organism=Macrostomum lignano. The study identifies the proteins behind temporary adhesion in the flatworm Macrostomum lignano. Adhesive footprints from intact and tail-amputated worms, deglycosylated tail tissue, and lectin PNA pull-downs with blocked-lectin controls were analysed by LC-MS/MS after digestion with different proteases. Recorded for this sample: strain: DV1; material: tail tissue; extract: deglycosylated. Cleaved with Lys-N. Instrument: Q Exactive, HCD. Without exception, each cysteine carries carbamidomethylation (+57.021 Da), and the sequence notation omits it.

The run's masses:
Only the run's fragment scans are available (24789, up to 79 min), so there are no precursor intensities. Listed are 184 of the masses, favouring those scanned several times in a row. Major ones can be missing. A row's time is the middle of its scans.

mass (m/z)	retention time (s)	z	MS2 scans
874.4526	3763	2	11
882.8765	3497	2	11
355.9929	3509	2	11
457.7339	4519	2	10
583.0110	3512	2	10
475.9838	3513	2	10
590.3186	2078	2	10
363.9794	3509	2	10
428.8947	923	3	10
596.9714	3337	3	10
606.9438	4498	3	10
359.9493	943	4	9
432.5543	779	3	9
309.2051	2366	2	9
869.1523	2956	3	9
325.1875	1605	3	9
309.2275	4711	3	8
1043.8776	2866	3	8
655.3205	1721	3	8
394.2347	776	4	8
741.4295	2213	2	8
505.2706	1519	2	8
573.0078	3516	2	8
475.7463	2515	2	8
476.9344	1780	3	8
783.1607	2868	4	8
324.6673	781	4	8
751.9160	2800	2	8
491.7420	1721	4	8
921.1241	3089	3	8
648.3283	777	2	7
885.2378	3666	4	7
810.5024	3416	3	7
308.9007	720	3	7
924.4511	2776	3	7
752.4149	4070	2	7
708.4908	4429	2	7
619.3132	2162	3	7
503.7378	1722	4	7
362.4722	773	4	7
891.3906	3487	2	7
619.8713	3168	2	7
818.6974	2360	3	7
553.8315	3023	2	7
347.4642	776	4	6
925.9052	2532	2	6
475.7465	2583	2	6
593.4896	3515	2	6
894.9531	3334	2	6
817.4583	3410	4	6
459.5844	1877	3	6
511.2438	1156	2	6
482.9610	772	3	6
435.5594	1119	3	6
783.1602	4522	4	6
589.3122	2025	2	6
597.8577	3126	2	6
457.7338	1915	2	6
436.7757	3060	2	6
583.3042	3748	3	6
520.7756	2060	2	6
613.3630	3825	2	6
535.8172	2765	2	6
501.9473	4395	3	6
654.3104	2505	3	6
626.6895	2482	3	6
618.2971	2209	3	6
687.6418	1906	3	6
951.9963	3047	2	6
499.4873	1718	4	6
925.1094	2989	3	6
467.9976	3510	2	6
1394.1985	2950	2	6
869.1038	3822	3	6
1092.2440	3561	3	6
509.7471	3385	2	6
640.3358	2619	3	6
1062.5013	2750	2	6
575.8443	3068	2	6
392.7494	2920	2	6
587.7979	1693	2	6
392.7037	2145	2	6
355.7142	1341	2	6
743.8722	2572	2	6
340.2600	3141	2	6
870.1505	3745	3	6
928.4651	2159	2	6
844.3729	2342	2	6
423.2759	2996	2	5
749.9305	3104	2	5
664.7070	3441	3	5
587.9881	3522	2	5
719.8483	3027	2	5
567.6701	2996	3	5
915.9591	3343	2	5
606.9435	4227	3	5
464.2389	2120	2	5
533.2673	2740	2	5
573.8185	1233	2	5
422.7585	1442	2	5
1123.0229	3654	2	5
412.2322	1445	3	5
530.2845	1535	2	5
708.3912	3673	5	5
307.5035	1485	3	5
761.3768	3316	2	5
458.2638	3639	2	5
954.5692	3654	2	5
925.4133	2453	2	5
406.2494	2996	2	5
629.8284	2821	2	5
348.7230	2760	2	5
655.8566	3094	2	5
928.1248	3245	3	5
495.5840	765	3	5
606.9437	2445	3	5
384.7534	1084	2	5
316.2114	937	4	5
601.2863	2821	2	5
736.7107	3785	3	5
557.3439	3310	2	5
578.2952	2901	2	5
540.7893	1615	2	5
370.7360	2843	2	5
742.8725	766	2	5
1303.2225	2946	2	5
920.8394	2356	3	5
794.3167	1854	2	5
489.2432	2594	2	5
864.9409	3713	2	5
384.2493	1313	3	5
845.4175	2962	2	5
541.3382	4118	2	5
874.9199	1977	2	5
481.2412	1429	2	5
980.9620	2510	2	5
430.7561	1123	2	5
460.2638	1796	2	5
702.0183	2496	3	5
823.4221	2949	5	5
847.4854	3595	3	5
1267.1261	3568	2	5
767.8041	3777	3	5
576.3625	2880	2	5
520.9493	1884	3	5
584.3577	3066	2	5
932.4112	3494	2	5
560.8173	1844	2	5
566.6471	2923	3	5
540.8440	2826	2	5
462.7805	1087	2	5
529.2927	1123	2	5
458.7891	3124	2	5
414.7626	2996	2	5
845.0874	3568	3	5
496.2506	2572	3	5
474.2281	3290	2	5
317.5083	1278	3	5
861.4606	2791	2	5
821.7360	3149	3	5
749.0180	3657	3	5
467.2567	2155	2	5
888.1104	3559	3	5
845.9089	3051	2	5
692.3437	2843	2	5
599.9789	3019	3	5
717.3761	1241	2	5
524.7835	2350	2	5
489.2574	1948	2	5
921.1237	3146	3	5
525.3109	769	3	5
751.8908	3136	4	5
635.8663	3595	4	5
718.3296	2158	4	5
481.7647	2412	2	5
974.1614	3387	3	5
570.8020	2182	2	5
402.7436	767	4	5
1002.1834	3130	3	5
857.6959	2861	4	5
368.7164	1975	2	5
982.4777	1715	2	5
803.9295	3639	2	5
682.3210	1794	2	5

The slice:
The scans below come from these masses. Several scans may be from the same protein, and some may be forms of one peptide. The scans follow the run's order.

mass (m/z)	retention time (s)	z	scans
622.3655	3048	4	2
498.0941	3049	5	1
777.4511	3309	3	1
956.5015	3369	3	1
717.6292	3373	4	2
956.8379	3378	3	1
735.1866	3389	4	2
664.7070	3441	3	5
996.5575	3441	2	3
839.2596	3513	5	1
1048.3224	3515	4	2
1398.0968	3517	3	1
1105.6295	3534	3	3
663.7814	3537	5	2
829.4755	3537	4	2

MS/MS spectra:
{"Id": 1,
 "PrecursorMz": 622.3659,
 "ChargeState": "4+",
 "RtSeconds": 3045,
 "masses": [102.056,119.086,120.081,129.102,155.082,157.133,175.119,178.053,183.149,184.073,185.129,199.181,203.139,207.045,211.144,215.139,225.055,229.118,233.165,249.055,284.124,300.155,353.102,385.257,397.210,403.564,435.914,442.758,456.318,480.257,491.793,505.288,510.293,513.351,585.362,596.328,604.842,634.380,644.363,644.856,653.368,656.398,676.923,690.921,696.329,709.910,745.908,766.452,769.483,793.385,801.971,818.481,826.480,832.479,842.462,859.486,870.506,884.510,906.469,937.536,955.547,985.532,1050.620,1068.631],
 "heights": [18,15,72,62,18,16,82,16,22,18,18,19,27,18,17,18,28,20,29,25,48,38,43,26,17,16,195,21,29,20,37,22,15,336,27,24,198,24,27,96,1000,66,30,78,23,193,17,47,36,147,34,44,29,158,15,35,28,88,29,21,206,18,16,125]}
Best hit: KTLIEALDAIIPPERPTDKPLR
Confidence in the match: confident, 99%
Peak identities:
653.368,y_11++
513.351,y_4
955.547,b_9
604.842,y_10++
435.914,y_11+++
709.910,y_12++
1068.631,b_10
644.856,y_11-NH3++
884.510,b_8
175.119,y_1
656.398,b_6
766.452,y_13++
300.155,int(ALD)
491.793,y_8++
769.483,b_7
859.486,y_15++
801.971,y_14++
826.480,y_7
456.318,b_4
870.506,b_16-H2O++
585.362,b_5
644.363,y_11-H2O++
385.257,y_3
596.328,y_10-NH3++
696.329,int(PERPTD)
183.149,int(IP-CO)
937.536,b_9-H2O
442.758,b_8++
229.118,int(LD)
480.257,int(PPER)
215.139,int(TL)
185.129,int(AL)
102.056,Imm-E
211.144,int(IP)
403.564,y_10+++
157.133,int(AL-CO)
1050.620,b_10-H2O

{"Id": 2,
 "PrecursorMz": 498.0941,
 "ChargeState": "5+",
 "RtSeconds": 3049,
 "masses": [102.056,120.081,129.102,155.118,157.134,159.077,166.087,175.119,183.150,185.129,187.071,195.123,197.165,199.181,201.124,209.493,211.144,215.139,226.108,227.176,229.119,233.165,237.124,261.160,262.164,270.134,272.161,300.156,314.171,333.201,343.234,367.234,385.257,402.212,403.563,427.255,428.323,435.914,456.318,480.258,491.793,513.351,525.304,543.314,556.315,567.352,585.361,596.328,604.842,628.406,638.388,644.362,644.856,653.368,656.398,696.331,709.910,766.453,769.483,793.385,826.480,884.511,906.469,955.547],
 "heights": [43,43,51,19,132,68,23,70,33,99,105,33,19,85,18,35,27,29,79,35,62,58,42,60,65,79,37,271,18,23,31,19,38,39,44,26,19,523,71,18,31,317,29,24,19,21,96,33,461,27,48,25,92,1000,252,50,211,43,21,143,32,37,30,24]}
Same neutral mass as scan 1, in a different charge state and at about the same time. Shared peaks include scan 1's y_7, y_8++, y_10++, y_10+++, y_11++, y_11+++, y_12++ and y_13++.
Best hit: KTLIEALDAIIPPERPTDKPLR
Confidence in the match: confident, 99%
Peak identities:
653.368,y_11++
435.914,y_11+++
604.842,y_10++
513.351,y_4
300.156,int(ALD)
656.398,b_6
709.910,y_12++
157.134,int(AL-CO)
187.071,int(DA)
185.129,int(AL)
585.361,b_5
644.856,y_11-NH3++
199.181,int(LI-CO)
456.318,b_4
175.119,y_1
159.077,int(DA-CO)
229.119,int(LD)
696.331,int(PERPTD)
638.388,b_6-H2O
403.563,y_10+++
102.056,Imm-E
766.453,y_13++
385.257,y_3
884.511,b_8
227.176,int(LI)
596.328,y_10-NH3++
183.150,int(IP-CO)
826.480,y_7
343.234,b_3
491.793,y_8++
215.139,int(TL)
628.406,a_6
211.144,int(IP)
427.255,int(LIEA)
644.362,y_11-H2O++
955.547,b_9
769.483,b_7
567.352,b_5-H2O
556.315,y_9++
428.323,a_4
480.258,int(PPER)
201.124,int(LD-CO)
314.171,int(IEA)

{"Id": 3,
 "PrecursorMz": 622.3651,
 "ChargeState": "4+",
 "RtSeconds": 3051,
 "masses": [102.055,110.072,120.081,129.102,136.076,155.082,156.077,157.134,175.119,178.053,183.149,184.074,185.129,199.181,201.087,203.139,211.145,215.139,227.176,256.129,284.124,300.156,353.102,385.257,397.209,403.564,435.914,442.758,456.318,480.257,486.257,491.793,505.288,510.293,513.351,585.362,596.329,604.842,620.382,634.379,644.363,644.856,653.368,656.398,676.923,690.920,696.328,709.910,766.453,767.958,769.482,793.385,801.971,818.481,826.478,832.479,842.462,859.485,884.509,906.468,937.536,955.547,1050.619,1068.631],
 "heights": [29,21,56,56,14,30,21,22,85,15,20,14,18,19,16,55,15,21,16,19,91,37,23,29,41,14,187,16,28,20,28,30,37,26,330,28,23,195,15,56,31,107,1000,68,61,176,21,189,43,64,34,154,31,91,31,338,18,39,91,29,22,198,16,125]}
The same neutral mass as scan 2, in a different charge state and at about the same time. Shared peaks include scan 2's y_7, y_8++, y_10++, y_10+++, y_11++, y_11+++, y_12++ and y_13++.
Best hit: KTLIEALDAIIPPERPTDKPLR
Confidence in the match: confident, 99%
Peak identities:
653.368,y_11++
513.351,y_4
955.547,b_9
604.842,y_10++
709.910,y_12++
435.914,y_11+++
1068.631,b_10
644.856,y_11-NH3++
884.509,b_8
175.119,y_1
656.398,b_6
766.453,y_13++
859.485,y_15++
300.156,int(ALD)
769.482,b_7
644.363,y_11-H2O++
826.478,y_7
801.971,y_14++
491.793,y_8++
385.257,y_3
102.055,Imm-E
585.362,b_5
456.318,b_4
596.329,y_10-NH3++
157.134,int(AL-CO)
937.536,b_9-H2O
696.328,int(PERPTD)
215.139,int(TL)
183.149,int(IP-CO)
480.257,int(PPER)
199.181,int(LI-CO)
185.129,int(AL)
1050.619,b_10-H2O
227.176,int(LI)
442.758,b_8++
201.087,int(EA)
211.145,int(IP)
403.564,y_10+++

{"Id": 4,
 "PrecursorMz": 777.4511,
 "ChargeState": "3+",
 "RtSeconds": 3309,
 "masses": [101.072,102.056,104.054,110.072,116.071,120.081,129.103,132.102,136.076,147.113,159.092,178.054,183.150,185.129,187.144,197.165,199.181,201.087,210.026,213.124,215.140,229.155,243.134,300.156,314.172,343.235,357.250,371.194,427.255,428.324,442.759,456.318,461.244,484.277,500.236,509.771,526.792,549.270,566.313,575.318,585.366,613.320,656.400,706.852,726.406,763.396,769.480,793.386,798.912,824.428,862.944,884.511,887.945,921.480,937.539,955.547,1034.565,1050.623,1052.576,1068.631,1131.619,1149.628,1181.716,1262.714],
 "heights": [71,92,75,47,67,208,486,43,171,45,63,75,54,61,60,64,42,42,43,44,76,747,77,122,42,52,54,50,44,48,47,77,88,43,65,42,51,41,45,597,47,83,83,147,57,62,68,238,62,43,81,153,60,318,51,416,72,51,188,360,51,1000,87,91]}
Compared with scan 3, this peptide measures about 156.10 Da lighter. The peaks in common include scan 3's b_4, b_5, b_6, b_7, b_8, b_8++, b_9 and b_10. Shifted by that mass, divided by the ion's charge: scan 3's y_3 to 229.155 (y_2 here), y_4 to 357.250 (y_3 here), y_10++ to 526.792 (y_9++ here), y_11++ to 575.318 (y_10++ here).
Best hit: KTLIEALDAIIPPERPTDKPL
Confidence in the match: confident, 99%
Peak identities:
1149.628,y_10
229.155,y_2
575.318,y_10++
955.547,b_9
1068.631,b_10
1052.576,y_9
884.511,b_8
300.156,int(ALD)
102.056,Imm-E
1262.714,y_11
1181.716,b_11
656.400,b_6
243.134,int(IE)
456.318,b_4
215.140,int(TL)
1034.565,y_9-H2O
769.480,b_7
185.129,int(AL)
187.144,int(TL-CO)
357.250,y_3
343.235,b_3
1131.619,y_10-H2O
526.792,y_9++
937.539,b_9-H2O
1050.623,b_10-H2O
371.194,int(ALDA)
428.324,a_4
442.759,b_8++
585.366,b_5
566.313,y_10-H2O++
213.124,b_2-NH3
427.255,int(LIEA)
132.102,y_1
314.172,int(IEA)
201.087,int(EA)

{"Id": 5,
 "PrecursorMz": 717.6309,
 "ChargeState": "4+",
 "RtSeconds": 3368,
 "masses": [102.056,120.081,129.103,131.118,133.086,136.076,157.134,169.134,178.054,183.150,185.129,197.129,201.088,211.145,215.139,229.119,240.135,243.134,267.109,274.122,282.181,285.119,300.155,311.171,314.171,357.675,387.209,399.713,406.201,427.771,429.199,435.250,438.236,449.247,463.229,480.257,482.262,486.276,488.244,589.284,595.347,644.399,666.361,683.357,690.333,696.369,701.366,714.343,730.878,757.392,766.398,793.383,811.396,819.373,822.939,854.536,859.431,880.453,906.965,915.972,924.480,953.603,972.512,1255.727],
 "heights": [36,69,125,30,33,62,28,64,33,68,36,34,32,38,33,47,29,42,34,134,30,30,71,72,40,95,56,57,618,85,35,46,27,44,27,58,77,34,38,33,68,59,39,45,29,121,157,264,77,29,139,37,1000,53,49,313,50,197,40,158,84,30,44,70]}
Best hit: KEETTTEGKTLIEALDAIIPPERPTD
Confidence in the match: confident, 99%
Peak identities:
811.396,y_7
406.201,y_7++
714.343,y_6
880.453,b_16++
915.972,b_17++
766.398,b_14++
357.675,y_6++
924.480,y_8
730.878,b_13++
300.155,int(ALD)
183.150,int(IP-CO)
480.257,int(PPER)
819.373,b_7
822.939,b_15++
229.119,int(LD)
972.512,b_18++
243.134,int(IE)
906.965,b_17-H2O++
314.171,int(IEA)
666.361,b_12++
211.145,int(IP)
793.383,y_7-H2O
185.129,int(AL)
102.056,Imm-E
429.199,int(EALD)
197.129,int(TL-H2O)
589.284,b_5
215.139,int(TL)
201.088,int(EA)
240.135,b_2-H2O
690.333,b_6
757.392,b_14-H2O++
157.134,int(AL-CO)

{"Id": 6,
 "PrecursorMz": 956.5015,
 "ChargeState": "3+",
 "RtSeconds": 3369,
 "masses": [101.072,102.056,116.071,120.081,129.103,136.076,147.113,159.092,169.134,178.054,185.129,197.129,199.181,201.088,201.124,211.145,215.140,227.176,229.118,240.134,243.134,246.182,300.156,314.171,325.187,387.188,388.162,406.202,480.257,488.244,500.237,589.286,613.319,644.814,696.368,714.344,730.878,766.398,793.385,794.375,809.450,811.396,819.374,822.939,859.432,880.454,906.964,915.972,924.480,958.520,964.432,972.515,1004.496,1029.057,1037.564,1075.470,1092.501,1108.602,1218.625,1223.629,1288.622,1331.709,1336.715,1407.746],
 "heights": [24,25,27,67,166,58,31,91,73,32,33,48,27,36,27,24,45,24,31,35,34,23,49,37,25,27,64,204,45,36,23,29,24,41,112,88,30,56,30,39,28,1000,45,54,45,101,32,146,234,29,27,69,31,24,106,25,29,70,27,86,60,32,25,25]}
The same neutral mass as scan 5, in a different charge state and at about the same time. The peaks in common include that scan's b_15++, b_16++, b_17++, b_18++, y_6, y_7, y_7++ and y_8.
Best hit: KEETTTEGKTLIEALDAIIPPERPTD
Confidence in the match: confident, 99%
Peak identities:
811.396,y_7
924.480,y_8
406.202,y_7++
915.972,b_17++
1037.564,y_9
880.454,b_16++
714.344,y_6
1223.629,y_11
1108.602,y_10
972.515,b_18++
766.398,b_14++
822.939,b_15++
300.156,int(ALD)
197.129,int(TL-H2O)
215.140,int(TL)
819.374,b_7
480.257,int(PPER)
794.375,y_7-NH3
314.171,int(IEA)
201.088,int(EA)
240.134,b_2-H2O
243.134,int(IE)
185.129,int(AL)
1331.709,b_12
906.964,b_17-H2O++
229.118,int(LD)
1004.496,b_9
793.385,y_7-H2O
730.878,b_13++
589.286,b_5
201.124,int(LD-CO)
387.188,b_3
199.181,int(LI-CO)
1218.625,b_11
1336.715,y_12
1407.746,y_13
102.056,Imm-E
1029.057,b_19++
227.176,int(LI)
211.145,int(IP)

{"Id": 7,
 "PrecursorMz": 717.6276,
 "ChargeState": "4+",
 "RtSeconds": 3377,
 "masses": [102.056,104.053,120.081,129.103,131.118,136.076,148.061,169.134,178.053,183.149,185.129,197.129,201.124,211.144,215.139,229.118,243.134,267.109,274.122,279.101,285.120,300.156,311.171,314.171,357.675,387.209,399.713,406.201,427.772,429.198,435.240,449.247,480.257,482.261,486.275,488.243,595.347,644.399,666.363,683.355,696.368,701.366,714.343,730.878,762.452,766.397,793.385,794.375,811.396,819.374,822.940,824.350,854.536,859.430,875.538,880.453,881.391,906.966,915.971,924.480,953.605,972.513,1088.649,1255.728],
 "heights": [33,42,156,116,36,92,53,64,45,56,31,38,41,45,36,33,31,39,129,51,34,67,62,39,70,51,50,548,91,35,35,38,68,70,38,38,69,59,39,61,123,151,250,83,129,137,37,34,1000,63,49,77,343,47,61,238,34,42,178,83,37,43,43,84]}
The same neutral mass as scan 6, in a different charge state and at about the same time. Recurring here: that scan's b_15++, b_16++, b_17++, b_18++, y_6, y_7, y_7++ and y_8.
Best hit: KEETTTEGKTLIEALDAIIPPERPTD
Confidence in the match: probable, 90%
Peak identities:
811.396,y_7
406.201,y_7++
714.343,y_6
880.453,b_16++
915.971,b_17++
766.397,b_14++
730.878,b_13++
924.480,y_8
357.675,y_6++
480.257,int(PPER)
300.156,int(ALD)
819.374,b_7
183.149,int(IP-CO)
822.940,b_15++
211.144,int(IP)
972.513,b_18++
906.966,b_17-H2O++
201.124,int(LD-CO)
314.171,int(IEA)
666.363,b_12++
197.129,int(TL-H2O)
793.385,y_7-H2O
215.139,int(TL)
429.198,int(EALD)
794.375,y_7-NH3
102.056,Imm-E
229.118,int(LD)
185.129,int(AL)
243.134,int(IE)

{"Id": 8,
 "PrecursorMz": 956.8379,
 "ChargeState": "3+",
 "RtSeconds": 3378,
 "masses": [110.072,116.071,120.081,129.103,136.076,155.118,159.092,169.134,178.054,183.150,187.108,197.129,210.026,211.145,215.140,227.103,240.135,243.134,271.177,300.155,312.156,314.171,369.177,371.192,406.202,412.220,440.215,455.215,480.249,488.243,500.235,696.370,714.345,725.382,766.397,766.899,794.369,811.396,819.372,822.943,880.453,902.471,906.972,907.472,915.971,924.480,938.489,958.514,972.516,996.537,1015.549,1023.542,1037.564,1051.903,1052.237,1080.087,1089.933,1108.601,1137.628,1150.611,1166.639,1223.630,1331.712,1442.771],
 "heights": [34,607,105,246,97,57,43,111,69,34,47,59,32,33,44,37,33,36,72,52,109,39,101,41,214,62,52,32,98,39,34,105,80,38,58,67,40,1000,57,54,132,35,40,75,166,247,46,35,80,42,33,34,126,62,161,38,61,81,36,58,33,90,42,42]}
Best hit: KEETTTEGKTLIEALDAIIPPERPTD isolated at M+1
Confidence in the match: probable, 90%
Peak identities:
811.396,y_7
924.480,y_8
406.202,y_7++
915.971,b_17++
880.453,b_16++
1037.564,y_9
369.177,b_3-H2O
1223.630,y_11
1108.601,y_10
714.345,y_6
972.516,b_18++
907.472,b_17-H2O++ M+1
766.899,b_14++ M+1
197.129,int(TL-H2O)
766.397,b_14++
819.372,b_7
822.943,b_15++
300.155,int(ALD)
215.140,int(TL)
1331.712,b_12
371.192,int(ALDA)
906.972,b_17-H2O++
794.369,y_7-NH3
314.171,int(IEA)
227.103,int(PE)
243.134,int(IE)
183.150,int(IP-CO)
211.145,int(IP)
240.135,b_2-H2O

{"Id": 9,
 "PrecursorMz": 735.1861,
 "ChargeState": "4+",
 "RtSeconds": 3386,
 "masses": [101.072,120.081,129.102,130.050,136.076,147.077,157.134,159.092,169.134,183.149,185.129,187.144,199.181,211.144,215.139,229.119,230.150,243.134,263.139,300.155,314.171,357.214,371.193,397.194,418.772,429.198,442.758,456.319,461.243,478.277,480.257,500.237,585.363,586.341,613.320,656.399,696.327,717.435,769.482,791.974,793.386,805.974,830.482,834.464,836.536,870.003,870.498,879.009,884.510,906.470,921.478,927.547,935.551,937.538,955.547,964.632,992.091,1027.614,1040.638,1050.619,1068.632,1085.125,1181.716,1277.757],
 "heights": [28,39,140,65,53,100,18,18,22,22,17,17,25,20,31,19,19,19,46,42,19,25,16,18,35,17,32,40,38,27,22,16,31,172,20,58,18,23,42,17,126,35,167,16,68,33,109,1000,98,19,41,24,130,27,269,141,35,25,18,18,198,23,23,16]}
Against scan 1, the neutral mass is about 451.28 Da heavier. Shared peaks include scan 1's b_4, b_5, b_6, b_7, b_8, b_8++, b_9 and b_10. Moved by the same mass, divided by the ion's charge: scan 1's y_3 to 836.536 (y_7 here), y_4 to 964.632 (y_8 here), y_7 to 1277.757 (y_11 here), y_8++ to 717.435 (y_12++ here), y_10++ to 830.482 (y_14++ here).
Best hit: KTLIEALDAIIPPERPTDKPLRLPLQ
Confidence in the match: confident, 99%
Peak identities:
879.009,y_15++
955.547,b_9
1068.632,b_10
586.341,y_15+++
830.482,y_14++
964.632,y_8
935.551,y_16++
147.077,y_1
884.510,b_8
836.536,y_7
130.050,y_1-NH3
656.399,b_6
769.482,b_7
300.155,int(ALD)
456.319,b_4
418.772,y_7++
992.091,y_17++
870.003,y_15-H2O++
442.758,b_8++
585.363,b_5
215.139,int(TL)
101.072,Imm-Q
478.277,b_9++
937.538,b_9-H2O
357.214,y_3
1027.614,y_18++
927.547,a_9
1085.125,y_19++
1181.716,b_11
717.435,y_12++
480.257,int(PPER)
183.149,int(IP-CO)
211.144,int(IP)
229.119,int(LD)
314.171,int(IEA)
230.150,b_2
243.134,y_2-NH3
157.134,int(AL-CO)
1050.619,b_10-H2O
1040.638,a_10
185.129,int(AL)
187.144,int(TL-CO)
429.198,int(EALD)
1277.757,y_11
371.193,int(ALDA)

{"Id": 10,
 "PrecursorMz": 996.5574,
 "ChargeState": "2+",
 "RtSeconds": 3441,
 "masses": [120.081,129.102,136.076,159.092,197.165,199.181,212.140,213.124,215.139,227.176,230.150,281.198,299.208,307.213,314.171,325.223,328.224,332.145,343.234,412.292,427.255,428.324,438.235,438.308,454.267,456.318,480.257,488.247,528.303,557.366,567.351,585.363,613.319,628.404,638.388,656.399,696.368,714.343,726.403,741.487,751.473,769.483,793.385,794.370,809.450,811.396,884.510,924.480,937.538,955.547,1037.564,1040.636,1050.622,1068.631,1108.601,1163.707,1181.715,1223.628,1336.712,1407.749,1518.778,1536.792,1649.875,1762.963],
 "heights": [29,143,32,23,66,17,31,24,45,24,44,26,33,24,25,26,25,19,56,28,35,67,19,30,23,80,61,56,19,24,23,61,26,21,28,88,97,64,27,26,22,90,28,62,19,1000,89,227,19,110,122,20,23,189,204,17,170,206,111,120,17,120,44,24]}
Against scan 4, the neutral mass is about 338.23 Da lighter. Recurring here: scan 4's b_4, b_5, b_6, b_7, b_8, b_9, b_10 and b_11. Moved by the same mass: that scan's y_9 to 714.343 (y_6 here), y_10 to 811.396 (y_7 here), y_11 to 924.480 (y_8 here).
Best hit: KTLIEALDAIIPPERPTD
Confidence in the match: confident, 99%
Peak identities:
811.396,y_7
924.480,y_8
1223.628,y_11
1108.601,y_10
1068.631,b_10
1181.715,b_11
1037.564,y_9
1407.749,y_13
1536.792,y_14
1336.712,y_12
955.547,b_9
769.483,b_7
884.510,b_8
656.399,b_6
456.318,b_4
428.324,a_4
714.343,y_6
794.370,y_7-NH3
585.363,b_5
480.257,int(PPER)
343.234,b_3
488.247,y_4
215.139,int(TL)
1649.875,y_15
230.150,b_2
427.255,int(LIEA)
212.140,b_2-H2O
438.308,b_4-H2O
793.385,y_7-H2O
638.388,b_6-H2O
325.223,b_3-H2O
741.487,a_7
314.171,int(IEA)
328.224,int(TLI)
213.124,b_2-NH3
227.176,int(LI)
557.366,a_5
1762.963,y_16
567.351,b_5-H2O
1050.622,b_10-H2O
751.473,b_7-H2O
628.404,a_6
1040.636,a_10
332.145,y_3
937.538,b_9-H2O
199.181,int(LI-CO)
1163.707,b_11-H2O
1518.778,y_14-H2O

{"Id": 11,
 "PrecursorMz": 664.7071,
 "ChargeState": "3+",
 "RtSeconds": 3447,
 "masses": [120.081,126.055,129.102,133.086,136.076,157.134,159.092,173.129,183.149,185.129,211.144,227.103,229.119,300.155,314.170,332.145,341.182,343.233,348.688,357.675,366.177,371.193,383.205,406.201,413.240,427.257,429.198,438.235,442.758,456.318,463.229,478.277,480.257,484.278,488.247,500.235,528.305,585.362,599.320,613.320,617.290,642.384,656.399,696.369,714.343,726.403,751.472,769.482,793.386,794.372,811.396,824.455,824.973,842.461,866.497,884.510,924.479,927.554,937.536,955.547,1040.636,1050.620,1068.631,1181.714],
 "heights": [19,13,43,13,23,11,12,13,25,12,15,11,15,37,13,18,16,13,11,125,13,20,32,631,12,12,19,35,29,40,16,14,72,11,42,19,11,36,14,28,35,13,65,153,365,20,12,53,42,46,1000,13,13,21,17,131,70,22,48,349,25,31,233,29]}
The same neutral mass as scan 10, at another charge and at about the same time. The peaks in common include that scan's b_9, b_10, b_11, y_3, y_4, y_6, y_7 and y_8.
Best hit: KTLIEALDAIIPPERPTD
Confidence in the match: confident, 99%
Peak identities:
811.396,y_7
406.201,y_7++
714.343,y_6
955.547,b_9
1068.631,b_10
884.510,b_8
357.675,y_6++
480.257,int(PPER)
924.479,y_8
656.399,b_6
769.482,b_7
937.536,b_9-H2O
794.372,y_7-NH3
793.386,y_7-H2O
488.247,y_4
456.318,b_4
300.155,int(ALD)
585.362,b_5
617.290,y_5
383.205,int(PER)
1050.620,b_10-H2O
442.758,b_8++
1181.714,b_11
1040.636,a_10
183.149,int(IP-CO)
927.554,a_9
371.193,int(ALDA)
429.198,int(EALD)
332.145,y_3
866.497,b_8-H2O
229.119,int(LD)
211.144,int(IP)
478.277,b_9++
343.233,b_3
314.170,int(IEA)
413.240,int(LDAI)
185.129,int(AL)
427.257,int(LIEA)
751.472,b_7-H2O
157.134,int(AL-CO)
227.103,int(PE)

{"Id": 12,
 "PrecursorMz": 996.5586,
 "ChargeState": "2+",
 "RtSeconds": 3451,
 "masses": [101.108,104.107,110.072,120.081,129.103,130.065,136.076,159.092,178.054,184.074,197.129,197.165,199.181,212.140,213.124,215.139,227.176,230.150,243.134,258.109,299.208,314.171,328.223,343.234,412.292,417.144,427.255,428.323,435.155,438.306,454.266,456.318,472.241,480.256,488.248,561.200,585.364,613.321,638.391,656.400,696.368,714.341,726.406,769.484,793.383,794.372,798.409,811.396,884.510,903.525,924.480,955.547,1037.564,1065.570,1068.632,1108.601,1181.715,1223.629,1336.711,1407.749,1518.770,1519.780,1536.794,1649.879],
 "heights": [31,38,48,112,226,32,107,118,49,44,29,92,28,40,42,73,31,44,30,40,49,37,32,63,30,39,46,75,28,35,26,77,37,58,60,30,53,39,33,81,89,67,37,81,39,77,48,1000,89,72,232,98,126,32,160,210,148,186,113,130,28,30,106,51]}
The same precursor as scan 10 and at about the same time. Recurring here: scan 10's y_8, y_9, y_10, y_11, y_12, y_13, y_14 and y_15.
Best hit: KTLIEALDAIIPPERPTD
Confidence in the match: confident, 99%
Peak identities:
811.396,y_7
924.480,y_8
1108.601,y_10
1223.629,y_11
1068.632,b_10
1181.715,b_11
1407.749,y_13
1037.564,y_9
1336.711,y_12
1536.794,y_14
955.547,b_9
884.510,b_8
769.484,b_7
656.400,b_6
794.372,y_7-NH3
456.318,b_4
428.323,a_4
215.139,int(TL)
714.341,y_6
343.234,b_3
488.248,y_4
480.256,int(PPER)
585.364,b_5
1649.879,y_15
427.255,int(LIEA)
230.150,b_2
213.124,b_2-NH3
212.140,b_2-H2O
793.383,y_7-H2O
314.171,int(IEA)
438.306,b_4-H2O
638.391,b_6-H2O
328.223,int(TLI)
227.176,int(LI)
101.108,a_1
243.134,int(IE)
1519.780,y_14-NH3
197.129,int(TL-H2O)
1518.770,y_14-H2O
199.181,int(LI-CO)

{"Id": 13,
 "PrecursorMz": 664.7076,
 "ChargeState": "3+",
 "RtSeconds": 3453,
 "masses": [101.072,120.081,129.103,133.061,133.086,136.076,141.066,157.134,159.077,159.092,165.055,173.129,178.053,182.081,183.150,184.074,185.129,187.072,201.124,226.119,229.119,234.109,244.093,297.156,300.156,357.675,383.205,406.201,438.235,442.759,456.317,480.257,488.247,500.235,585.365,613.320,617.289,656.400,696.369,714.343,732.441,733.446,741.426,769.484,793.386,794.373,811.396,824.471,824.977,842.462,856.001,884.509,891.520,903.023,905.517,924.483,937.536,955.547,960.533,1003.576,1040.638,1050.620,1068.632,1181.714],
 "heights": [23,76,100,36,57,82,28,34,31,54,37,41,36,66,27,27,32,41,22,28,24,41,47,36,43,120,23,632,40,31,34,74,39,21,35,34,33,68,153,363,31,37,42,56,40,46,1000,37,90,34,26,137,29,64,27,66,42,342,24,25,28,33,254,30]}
Same neutral mass as scan 10, in a different charge state and at about the same time. Shared peaks include that scan's b_8, b_9, b_10, b_11, y_4, y_6, y_7 and y_8.
Best hit: KTLIEALDAIIPPERPTD
Confidence in the match: confident, 99%
Peak identities:
811.396,y_7
406.201,y_7++
714.343,y_6
955.547,b_9
1068.632,b_10
884.509,b_8
357.675,y_6++
480.257,int(PPER)
656.400,b_6
924.483,y_8
769.484,b_7
794.373,y_7-NH3
300.156,int(ALD)
937.536,b_9-H2O
187.072,int(DA)
793.386,y_7-H2O
488.247,y_4
585.365,b_5
157.134,int(AL-CO)
456.317,b_4
617.289,y_5
1050.620,b_10-H2O
185.129,int(AL)
442.759,b_8++
159.077,int(DA-CO)
1181.714,b_11
1040.638,a_10
229.119,int(LD)
383.205,int(PER)
201.124,int(LD-CO)

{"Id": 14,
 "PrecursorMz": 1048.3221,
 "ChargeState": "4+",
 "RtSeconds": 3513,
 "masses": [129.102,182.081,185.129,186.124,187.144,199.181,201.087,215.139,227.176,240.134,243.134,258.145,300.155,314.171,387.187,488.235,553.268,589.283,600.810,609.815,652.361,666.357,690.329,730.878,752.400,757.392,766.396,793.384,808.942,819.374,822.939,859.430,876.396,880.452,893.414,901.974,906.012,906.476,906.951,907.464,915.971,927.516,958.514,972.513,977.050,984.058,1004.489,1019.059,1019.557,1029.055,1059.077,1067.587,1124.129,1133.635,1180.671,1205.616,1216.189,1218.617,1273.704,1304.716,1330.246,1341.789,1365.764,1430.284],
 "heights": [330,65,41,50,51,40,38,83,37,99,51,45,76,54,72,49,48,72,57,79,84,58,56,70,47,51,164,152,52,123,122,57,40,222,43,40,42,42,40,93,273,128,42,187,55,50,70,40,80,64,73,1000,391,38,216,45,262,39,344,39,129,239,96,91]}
Against scan 5, this peptide measures about 1322.76 Da heavier. Recurring here: scan 5's b_7, b_12++, b_13++, b_14++, b_15++, b_16++, b_17++ and b_18++. Shifted by that mass, divided by the ion's charge: that scan's y_6++ to 1019.059 (y_17++ here), y_7++ to 1067.587 (y_18++ here).
Best hit: KEETTTEGKTLIEALDAIIPPERPTDKPLRLPLQDVY
Confidence in the match: confident, 99%
Peak identities:
1067.587,y_18++
1124.129,y_19++
1273.704,y_22++
915.971,b_17++
1216.189,y_21++
1341.789,y_11
880.452,b_16++
1180.671,y_20++
972.513,b_18++
766.396,b_14++
1330.246,y_23++
819.374,b_7
822.939,b_15++
240.134,b_2-H2O
1365.764,y_24++
907.464,b_17-NH3++
1430.284,y_25++
215.139,int(TL)
1019.557,y_17++ M+1
609.815,b_11++
300.155,int(ALD)
1059.077,y_18-NH3++
387.187,b_3
589.283,b_5
730.878,b_13++
1004.489,b_9
182.081,y_1
1029.055,b_19++
666.357,b_12++
600.810,b_11-H2O++
690.329,b_6
314.171,int(IEA)
243.134,int(IE)
757.392,b_14-H2O++
187.144,int(TL-CO)
186.124,int(GK)
488.235,b_4
553.268,b_10++
258.145,b_2
906.012,y_15++
185.129,int(AL)
199.181,int(LI-CO)
1019.059,y_17++
876.396,b_8
1218.617,b_11
201.087,int(EA)
227.176,int(LI)

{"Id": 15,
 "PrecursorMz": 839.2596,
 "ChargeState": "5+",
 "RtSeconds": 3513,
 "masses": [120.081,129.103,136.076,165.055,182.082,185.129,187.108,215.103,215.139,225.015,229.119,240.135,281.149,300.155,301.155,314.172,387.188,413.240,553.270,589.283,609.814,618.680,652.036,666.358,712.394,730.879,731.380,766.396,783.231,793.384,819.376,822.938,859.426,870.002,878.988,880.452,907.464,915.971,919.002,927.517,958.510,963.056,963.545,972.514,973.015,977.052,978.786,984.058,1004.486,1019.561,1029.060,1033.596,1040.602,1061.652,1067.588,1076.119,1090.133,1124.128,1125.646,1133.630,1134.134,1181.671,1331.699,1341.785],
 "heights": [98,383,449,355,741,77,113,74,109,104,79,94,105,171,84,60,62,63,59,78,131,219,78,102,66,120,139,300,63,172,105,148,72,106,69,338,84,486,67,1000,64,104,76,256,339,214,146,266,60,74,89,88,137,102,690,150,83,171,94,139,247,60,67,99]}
Best hit: KEETTTEGKTLIEALDAIIPPERPTDKPLRLPLQDVY isolated at M+2
Confidence in the match: probable, 90%
Peak identities:
182.082,y_1
1067.588,y_18++
915.971,b_17++
136.076,Imm-Y
973.015,b_18++ M+1
880.452,b_16++
766.396,b_14++
972.514,b_18++
1124.128,y_19++
300.155,int(ALD)
822.938,b_15++
731.380,b_13++ M+1
609.814,b_11++
730.879,b_13++
187.108,int(DV-CO)
215.139,int(TL)
281.149,y_2
819.376,b_7
666.358,b_12++
1341.785,y_11
240.135,b_2-H2O
1029.060,b_19++
907.464,b_17-NH3++
229.119,int(LD)
589.283,b_5
185.129,int(AL)
215.103,int(DV)
1331.699,b_12
413.240,int(LDAI)
387.188,b_3
314.172,int(IEA)
1004.486,b_9
553.270,b_10++

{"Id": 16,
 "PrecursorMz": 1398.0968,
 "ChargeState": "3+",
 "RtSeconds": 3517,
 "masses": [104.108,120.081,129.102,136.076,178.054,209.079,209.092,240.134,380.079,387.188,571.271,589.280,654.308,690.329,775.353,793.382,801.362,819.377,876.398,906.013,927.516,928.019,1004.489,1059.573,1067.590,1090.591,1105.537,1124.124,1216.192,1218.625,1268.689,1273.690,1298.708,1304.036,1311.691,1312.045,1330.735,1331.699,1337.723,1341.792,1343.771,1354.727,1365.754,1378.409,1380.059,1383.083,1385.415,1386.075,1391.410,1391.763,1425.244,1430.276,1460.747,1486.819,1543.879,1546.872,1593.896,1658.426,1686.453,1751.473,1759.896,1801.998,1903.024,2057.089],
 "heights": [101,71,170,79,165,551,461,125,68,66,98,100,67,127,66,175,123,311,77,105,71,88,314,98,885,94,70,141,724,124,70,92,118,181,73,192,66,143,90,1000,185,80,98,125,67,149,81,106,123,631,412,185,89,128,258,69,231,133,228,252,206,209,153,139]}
Best hit: KEETTTEGKTLIEALDAIIPPERPTDKPLRLPLQDVY isolated at M+2
Confidence in the match: probable, 90%
Peak identities:
1341.792,y_11
1067.590,y_18++
1216.192,y_21++
1391.763,precursor-NH3+++
1425.244,b_26++
1004.489,b_9
819.377,b_7
1593.896,y_28++
1686.453,y_30++
1759.896,b_16
1430.276,y_25++
1331.699,b_12
1124.124,y_19++
2057.089,b_19
1486.819,y_26++
690.329,b_6
240.134,b_2-H2O
1218.625,b_11
1391.410,precursor-H2O+++
801.362,b_7-H2O
906.013,y_15++
589.280,b_5
571.271,b_5-H2O
1365.754,y_24++
1273.690,y_22++
1460.747,b_13
1354.727,y_36+++
136.076,Imm-Y
876.398,b_8
1268.689,b_23++
1105.537,b_10
387.188,b_3

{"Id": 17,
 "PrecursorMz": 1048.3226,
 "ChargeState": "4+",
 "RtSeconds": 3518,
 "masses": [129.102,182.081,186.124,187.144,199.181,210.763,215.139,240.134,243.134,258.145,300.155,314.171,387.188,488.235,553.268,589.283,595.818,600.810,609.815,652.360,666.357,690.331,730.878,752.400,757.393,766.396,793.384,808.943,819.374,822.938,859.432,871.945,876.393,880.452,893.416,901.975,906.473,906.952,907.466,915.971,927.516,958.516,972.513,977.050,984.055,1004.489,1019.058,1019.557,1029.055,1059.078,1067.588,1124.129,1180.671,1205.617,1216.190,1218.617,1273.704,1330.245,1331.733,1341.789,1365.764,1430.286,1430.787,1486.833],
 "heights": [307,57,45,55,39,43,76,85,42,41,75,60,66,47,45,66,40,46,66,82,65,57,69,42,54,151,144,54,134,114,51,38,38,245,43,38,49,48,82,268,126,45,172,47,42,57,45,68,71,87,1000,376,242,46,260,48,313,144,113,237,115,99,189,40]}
Same precursor as scan 14 and at about the same time. Recurring here: that scan's y_18++, y_19++, y_20++, y_21++, y_22++, y_23++, y_24++ and y_25++.
Best hit: KEETTTEGKTLIEALDAIIPPERPTDKPLRLPLQDVY
Confidence in the match: confident, 99%
Peak identities:
1067.588,y_18++
1124.129,y_19++
1273.704,y_22++
915.971,b_17++
1216.190,y_21++
880.452,b_16++
1180.671,y_20++
1341.789,y_11
1430.787,y_25++ M+1
972.513,b_18++
766.396,b_14++
1330.245,y_23++
819.374,b_7
1365.764,y_24++
822.938,b_15++
1430.286,y_25++
1059.078,y_18-NH3++
240.134,b_2-H2O
907.466,b_17-NH3++
215.139,int(TL)
300.155,int(ALD)
1029.055,b_19++
730.878,b_13++
1019.557,y_17++ M+1
609.815,b_11++
387.188,b_3
589.283,b_5
666.357,b_12++
314.171,int(IEA)
690.331,b_6
1004.489,b_9
182.081,y_1
187.144,int(TL-CO)
757.393,b_14-H2O++
1218.617,b_11
488.235,b_4
600.810,b_11-H2O++
553.268,b_10++
1019.058,y_17++
186.124,int(GK)
243.134,int(IE)
258.145,b_2
1486.833,y_26++
871.945,b_16-NH3++
876.393,b_8

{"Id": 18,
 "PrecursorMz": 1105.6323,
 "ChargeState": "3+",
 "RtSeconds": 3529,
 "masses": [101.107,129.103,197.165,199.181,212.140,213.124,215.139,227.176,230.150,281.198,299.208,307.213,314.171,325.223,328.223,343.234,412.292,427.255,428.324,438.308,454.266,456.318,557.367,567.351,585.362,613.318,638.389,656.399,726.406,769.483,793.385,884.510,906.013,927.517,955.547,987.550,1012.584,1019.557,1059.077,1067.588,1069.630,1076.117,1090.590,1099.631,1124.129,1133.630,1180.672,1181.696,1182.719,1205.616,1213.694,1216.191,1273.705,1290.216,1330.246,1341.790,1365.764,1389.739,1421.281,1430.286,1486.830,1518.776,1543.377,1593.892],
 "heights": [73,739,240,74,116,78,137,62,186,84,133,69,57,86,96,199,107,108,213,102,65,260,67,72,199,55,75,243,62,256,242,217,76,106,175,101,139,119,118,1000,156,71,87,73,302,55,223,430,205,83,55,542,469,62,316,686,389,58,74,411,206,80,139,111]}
Relative to scan 9, the neutral mass is about 377.16 Da heavier. Recurring here: that scan's b_2, b_4, b_5, b_6, b_7, b_8 and b_9. Moved by the same mass, divided by the ion's charge: scan 9's y_7 to 1213.694 (y_10 here), y_8 to 1341.790 (y_11 here), y_12++ to 906.013 (y_15++ here), y_15++ to 1067.588 (y_18++ here), y_16++ to 1124.129 (y_19++ here).
Best hit: KTLIEALDAIIPPERPTDKPLRLPLQDVY
Confidence in the match: confident, 99%
Peak identities:
1067.588,y_18++
1341.790,y_11
1216.191,y_21++
1273.705,y_22++
1430.286,y_25++
1365.764,y_24++
1330.246,y_23++
1124.129,y_19++
456.318,b_4
769.483,b_7
656.399,b_6
1180.672,y_20++
884.510,b_8
428.324,a_4
1486.830,y_26++
343.234,b_3
585.362,b_5
230.150,b_2
955.547,b_9
1543.377,y_27++
215.139,int(TL)
1059.077,y_18-NH3++
212.140,b_2-H2O
1593.892,y_28++
427.255,int(LIEA)
438.308,b_4-H2O
987.550,b_18++
328.223,int(TLI)
325.223,b_3-H2O
213.124,b_2-NH3
906.013,y_15++
638.389,b_6-H2O
1421.281,y_25-H2O++
199.181,int(LI-CO)
101.107,a_1
1099.631,precursor-H2O+++
567.351,b_5-H2O
557.367,a_5
454.266,int(DKPL)
227.176,int(LI)
314.171,int(IEA)
1213.694,y_10

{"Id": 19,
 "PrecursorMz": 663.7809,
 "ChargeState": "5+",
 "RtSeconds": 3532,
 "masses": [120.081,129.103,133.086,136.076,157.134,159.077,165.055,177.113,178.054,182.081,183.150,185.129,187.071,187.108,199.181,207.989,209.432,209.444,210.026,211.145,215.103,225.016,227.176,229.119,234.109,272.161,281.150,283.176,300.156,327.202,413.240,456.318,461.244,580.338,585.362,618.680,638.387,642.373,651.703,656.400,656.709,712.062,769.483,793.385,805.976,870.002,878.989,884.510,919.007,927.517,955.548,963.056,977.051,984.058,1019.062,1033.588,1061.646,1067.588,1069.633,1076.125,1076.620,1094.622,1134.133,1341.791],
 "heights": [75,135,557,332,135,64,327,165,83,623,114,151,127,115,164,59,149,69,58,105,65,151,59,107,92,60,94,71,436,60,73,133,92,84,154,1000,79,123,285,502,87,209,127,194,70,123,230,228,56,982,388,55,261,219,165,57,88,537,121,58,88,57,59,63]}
The same neutral mass as scan 18, in a different charge state and at about the same time. The peaks in common include that scan's b_4, b_5, b_6, b_7, b_8, b_9, y_11 and y_18++.
Best hit: KTLIEALDAIIPPERPTDKPLRLPLQDVY
Confidence in the match: probable, 90%
Peak identities:
182.081,y_1
1067.588,y_18++
656.400,b_6
300.156,int(ALD)
955.548,b_9
136.076,Imm-Y
884.510,b_8
712.062,y_18+++
1019.062,y_17++
585.362,b_5
456.318,b_4
769.483,b_7
281.150,y_2
638.387,b_6-H2O
413.240,int(LDAI)
1341.791,y_11

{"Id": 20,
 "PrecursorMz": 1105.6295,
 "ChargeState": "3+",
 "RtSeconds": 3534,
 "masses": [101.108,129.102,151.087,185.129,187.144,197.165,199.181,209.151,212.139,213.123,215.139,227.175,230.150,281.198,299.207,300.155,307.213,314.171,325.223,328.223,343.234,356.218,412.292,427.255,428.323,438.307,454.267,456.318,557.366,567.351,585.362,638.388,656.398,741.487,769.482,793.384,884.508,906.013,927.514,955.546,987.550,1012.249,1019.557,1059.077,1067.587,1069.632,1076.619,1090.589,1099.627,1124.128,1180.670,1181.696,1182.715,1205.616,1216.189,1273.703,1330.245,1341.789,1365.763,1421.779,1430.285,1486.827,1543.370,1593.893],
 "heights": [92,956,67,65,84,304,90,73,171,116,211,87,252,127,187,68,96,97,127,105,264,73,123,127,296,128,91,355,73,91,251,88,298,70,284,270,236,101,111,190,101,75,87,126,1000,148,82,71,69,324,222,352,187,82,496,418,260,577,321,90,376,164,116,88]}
Same neutral mass as scan 19, in a different charge state and at about the same time. The peaks in common include that scan's b_4, b_5, b_6, b_7, b_8, b_9, y_11 and y_18++.
Best hit: KTLIEALDAIIPPERPTDKPLRLPLQDVY
Confidence in the match: probable, 90%
Peak identities:
1067.587,y_18++
1341.789,y_11
1216.189,y_21++
1273.703,y_22++
1430.285,y_25++
456.318,b_4
1124.128,y_19++
1365.763,y_24++
656.398,b_6
428.323,a_4
769.482,b_7
343.234,b_3
1330.245,y_23++
230.150,b_2
585.362,b_5
884.508,b_8
1180.670,y_20++
215.139,int(TL)
955.546,b_9
212.139,b_2-H2O
1486.827,y_26++
438.307,b_4-H2O
325.223,b_3-H2O
427.255,int(LIEA)
1059.077,y_18-NH3++
213.123,b_2-NH3
1543.370,y_27++
328.223,int(TLI)
987.550,b_18++
906.013,y_15++
314.171,int(IEA)
101.108,a_1
454.267,int(DKPL)
567.351,b_5-H2O
1421.779,y_25-NH3++
199.181,int(LI-CO)
1593.893,y_28++
638.388,b_6-H2O
227.175,int(LI)
187.144,int(TL-CO)
356.218,int(LIE)
557.366,a_5
741.487,a_7
1099.627,precursor-H2O+++
300.155,int(ALD)
185.129,int(AL)

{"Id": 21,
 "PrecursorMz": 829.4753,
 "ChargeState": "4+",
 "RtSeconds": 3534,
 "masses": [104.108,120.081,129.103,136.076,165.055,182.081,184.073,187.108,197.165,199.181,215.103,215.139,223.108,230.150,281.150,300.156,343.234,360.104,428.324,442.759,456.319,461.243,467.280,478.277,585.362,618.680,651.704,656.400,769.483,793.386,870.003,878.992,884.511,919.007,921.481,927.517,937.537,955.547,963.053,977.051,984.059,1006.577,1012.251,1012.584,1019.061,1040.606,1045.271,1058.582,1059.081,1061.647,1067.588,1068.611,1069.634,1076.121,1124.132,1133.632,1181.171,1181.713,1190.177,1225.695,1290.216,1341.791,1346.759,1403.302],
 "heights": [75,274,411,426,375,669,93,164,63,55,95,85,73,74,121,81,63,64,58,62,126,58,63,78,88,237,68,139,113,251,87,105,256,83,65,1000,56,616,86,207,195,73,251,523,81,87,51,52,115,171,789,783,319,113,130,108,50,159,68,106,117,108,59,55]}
The same neutral mass as scan 18, at another charge and at about the same time. Recurring here: that scan's b_5, b_6, b_7, b_8, b_9, y_11, y_18++ and y_19++.
Best hit: KTLIEALDAIIPPERPTDKPLRLPLQDVY
Confidence in the match: confident, 99%
Peak identities:
1067.588,y_18++
182.081,y_1
955.547,b_9
1012.584,b_27+++ M+1
136.076,Imm-Y
884.511,b_8
1012.251,b_27+++
187.108,int(DV-CO)
1181.713,b_11
656.400,b_6
1124.132,y_19++
456.319,b_4
281.150,y_2
1059.081,y_18-NH3++
769.483,b_7
1341.791,y_11
215.103,int(DV)
585.362,b_5
215.139,int(TL)
300.156,int(ALD)
1019.061,y_17++
478.277,b_9++
230.150,b_2
343.234,b_3
442.759,b_8++
428.324,a_4
937.537,b_9-H2O
1058.582,y_18-H2O++
1045.271,b_28+++

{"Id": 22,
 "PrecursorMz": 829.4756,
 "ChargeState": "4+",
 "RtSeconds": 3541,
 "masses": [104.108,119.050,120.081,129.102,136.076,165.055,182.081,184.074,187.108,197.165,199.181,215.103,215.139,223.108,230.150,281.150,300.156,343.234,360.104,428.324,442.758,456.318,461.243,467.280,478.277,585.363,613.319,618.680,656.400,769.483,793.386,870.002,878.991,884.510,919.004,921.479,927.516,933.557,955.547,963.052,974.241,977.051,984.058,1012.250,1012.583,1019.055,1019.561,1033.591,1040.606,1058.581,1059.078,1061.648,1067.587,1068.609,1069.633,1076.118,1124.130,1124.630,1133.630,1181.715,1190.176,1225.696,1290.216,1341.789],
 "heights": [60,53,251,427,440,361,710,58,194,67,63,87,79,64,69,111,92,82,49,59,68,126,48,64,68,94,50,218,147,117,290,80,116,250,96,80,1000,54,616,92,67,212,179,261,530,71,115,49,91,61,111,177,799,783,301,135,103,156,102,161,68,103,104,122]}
The same precursor as scan 21 and at about the same time. Recurring here: that scan's b_11, b_27+++, y_1, y_2, y_11, y_17++, y_18++ and y_19++.
Best hit: KTLIEALDAIIPPERPTDKPLRLPLQDVY
Confidence in the match: confident, 99%
Peak identities:
1067.587,y_18++
182.081,y_1
955.547,b_9
1012.583,b_27+++ M+1
136.076,Imm-Y
1012.250,b_27+++
884.510,b_8
187.108,int(DV-CO)
1181.715,b_11
1124.630,y_19++ M+1
656.400,b_6
456.318,b_4
1341.789,y_11
769.483,b_7
1019.561,y_17++ M+1
281.150,y_2
1059.078,y_18-NH3++
1124.130,y_19++
585.363,b_5
300.156,int(ALD)
215.103,int(DV)
343.234,b_3
215.139,int(TL)
1019.055,y_17++
230.150,b_2
442.758,b_8++
478.277,b_9++
1058.581,y_18-H2O++
428.324,a_4

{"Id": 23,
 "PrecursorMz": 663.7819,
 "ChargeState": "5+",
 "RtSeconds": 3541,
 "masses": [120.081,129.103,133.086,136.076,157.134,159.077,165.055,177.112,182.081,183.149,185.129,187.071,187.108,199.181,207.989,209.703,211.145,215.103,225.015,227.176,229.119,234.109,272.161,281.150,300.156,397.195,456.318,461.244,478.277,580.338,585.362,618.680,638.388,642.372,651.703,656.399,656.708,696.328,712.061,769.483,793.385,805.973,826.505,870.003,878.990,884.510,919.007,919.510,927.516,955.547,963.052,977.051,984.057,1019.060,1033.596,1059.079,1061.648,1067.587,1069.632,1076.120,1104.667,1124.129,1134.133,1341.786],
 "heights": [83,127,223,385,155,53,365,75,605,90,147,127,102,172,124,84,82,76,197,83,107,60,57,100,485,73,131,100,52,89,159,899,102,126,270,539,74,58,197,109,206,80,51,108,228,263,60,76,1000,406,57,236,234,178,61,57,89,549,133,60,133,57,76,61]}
Same neutral mass as scan 22, in a different charge state and at about the same time. Shared peaks include that scan's b_9, b_9++, y_1, y_2, y_11, y_17++, y_18++ and y_19++.
Best hit: KTLIEALDAIIPPERPTDKPLRLPLQDVY
Confidence in the match: probable, 90%
Peak identities:
182.081,y_1
1067.587,y_18++
656.399,b_6
300.156,int(ALD)
955.547,b_9
136.076,Imm-Y
884.510,b_8
712.061,y_18+++
1019.060,y_17++
585.362,b_5
456.318,b_4
769.483,b_7
638.388,b_6-H2O
281.150,y_2
1341.786,y_11
696.328,int(PERPTD)
1059.079,y_18-NH3++
1124.129,y_19++
478.277,b_9++

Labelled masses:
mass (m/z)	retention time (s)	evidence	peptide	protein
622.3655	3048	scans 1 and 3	KTLIEALDAIIPPERPTDKPLR	Elongation factor 1-alpha (A0A1I8GGZ6)
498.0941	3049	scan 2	KTLIEALDAIIPPERPTDKPLR	Elongation factor 1-alpha (A0A1I8GGZ6)
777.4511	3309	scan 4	KTLIEALDAIIPPERPTDKPL	Elongation factor 1-alpha (A0A1I8GGZ6)
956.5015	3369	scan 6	KEETTTEGKTLIEALDAIIPPERPTD	Elongation factor 1-alpha (A0A1I8GGZ6)
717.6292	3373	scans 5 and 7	KEETTTEGKTLIEALDAIIPPERPTD	Elongation factor 1-alpha (A0A1I8GGZ6)
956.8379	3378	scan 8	KEETTTEGKTLIEALDAIIPPERPTD isolated at M+1	Elongation factor 1-alpha (A0A1I8GGZ6)
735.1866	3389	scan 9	KTLIEALDAIIPPERPTDKPLRLPLQ	Elongation factor 1-alpha (A0A1I8GGZ6)
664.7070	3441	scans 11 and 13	KTLIEALDAIIPPERPTD	Elongation factor 1-alpha (A0A1I8GGZ6)
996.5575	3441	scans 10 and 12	KTLIEALDAIIPPERPTD	Elongation factor 1-alpha (A0A1I8GGZ6)
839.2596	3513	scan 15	KEETTTEGKTLIEALDAIIPPERPTDKPLRLPLQDVY isolated at M+2	Elongation factor 1-alpha (A0A1I8GGZ6)
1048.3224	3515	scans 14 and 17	KEETTTEGKTLIEALDAIIPPERPTDKPLRLPLQDVY	Elongation factor 1-alpha (A0A1I8GGZ6)
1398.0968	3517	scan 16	KEETTTEGKTLIEALDAIIPPERPTDKPLRLPLQDVY isolated at M+2	Elongation factor 1-alpha (A0A1I8GGZ6)
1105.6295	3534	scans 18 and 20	KTLIEALDAIIPPERPTDKPLRLPLQDVY	Elongation factor 1-alpha (A0A1I8GGZ6)
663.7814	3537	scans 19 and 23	KTLIEALDAIIPPERPTDKPLRLPLQDVY	Elongation factor 1-alpha (A0A1I8GGZ6)
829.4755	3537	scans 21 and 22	KTLIEALDAIIPPERPTDKPLRLPLQDVY	Elongation factor 1-alpha (A0A1I8GGZ6)

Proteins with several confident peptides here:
- Scans 1, 2, 3, 4, 5, 6, 7, 8, 9, 10, 11, 12, 13, 14, 15, 16, 17, 18, 19, 20, 21, 22 and 23: 7 peptides of Elongation factor 1-alpha (A0A1I8GGZ6). These scans cover residues 225-261 of its 961 residues.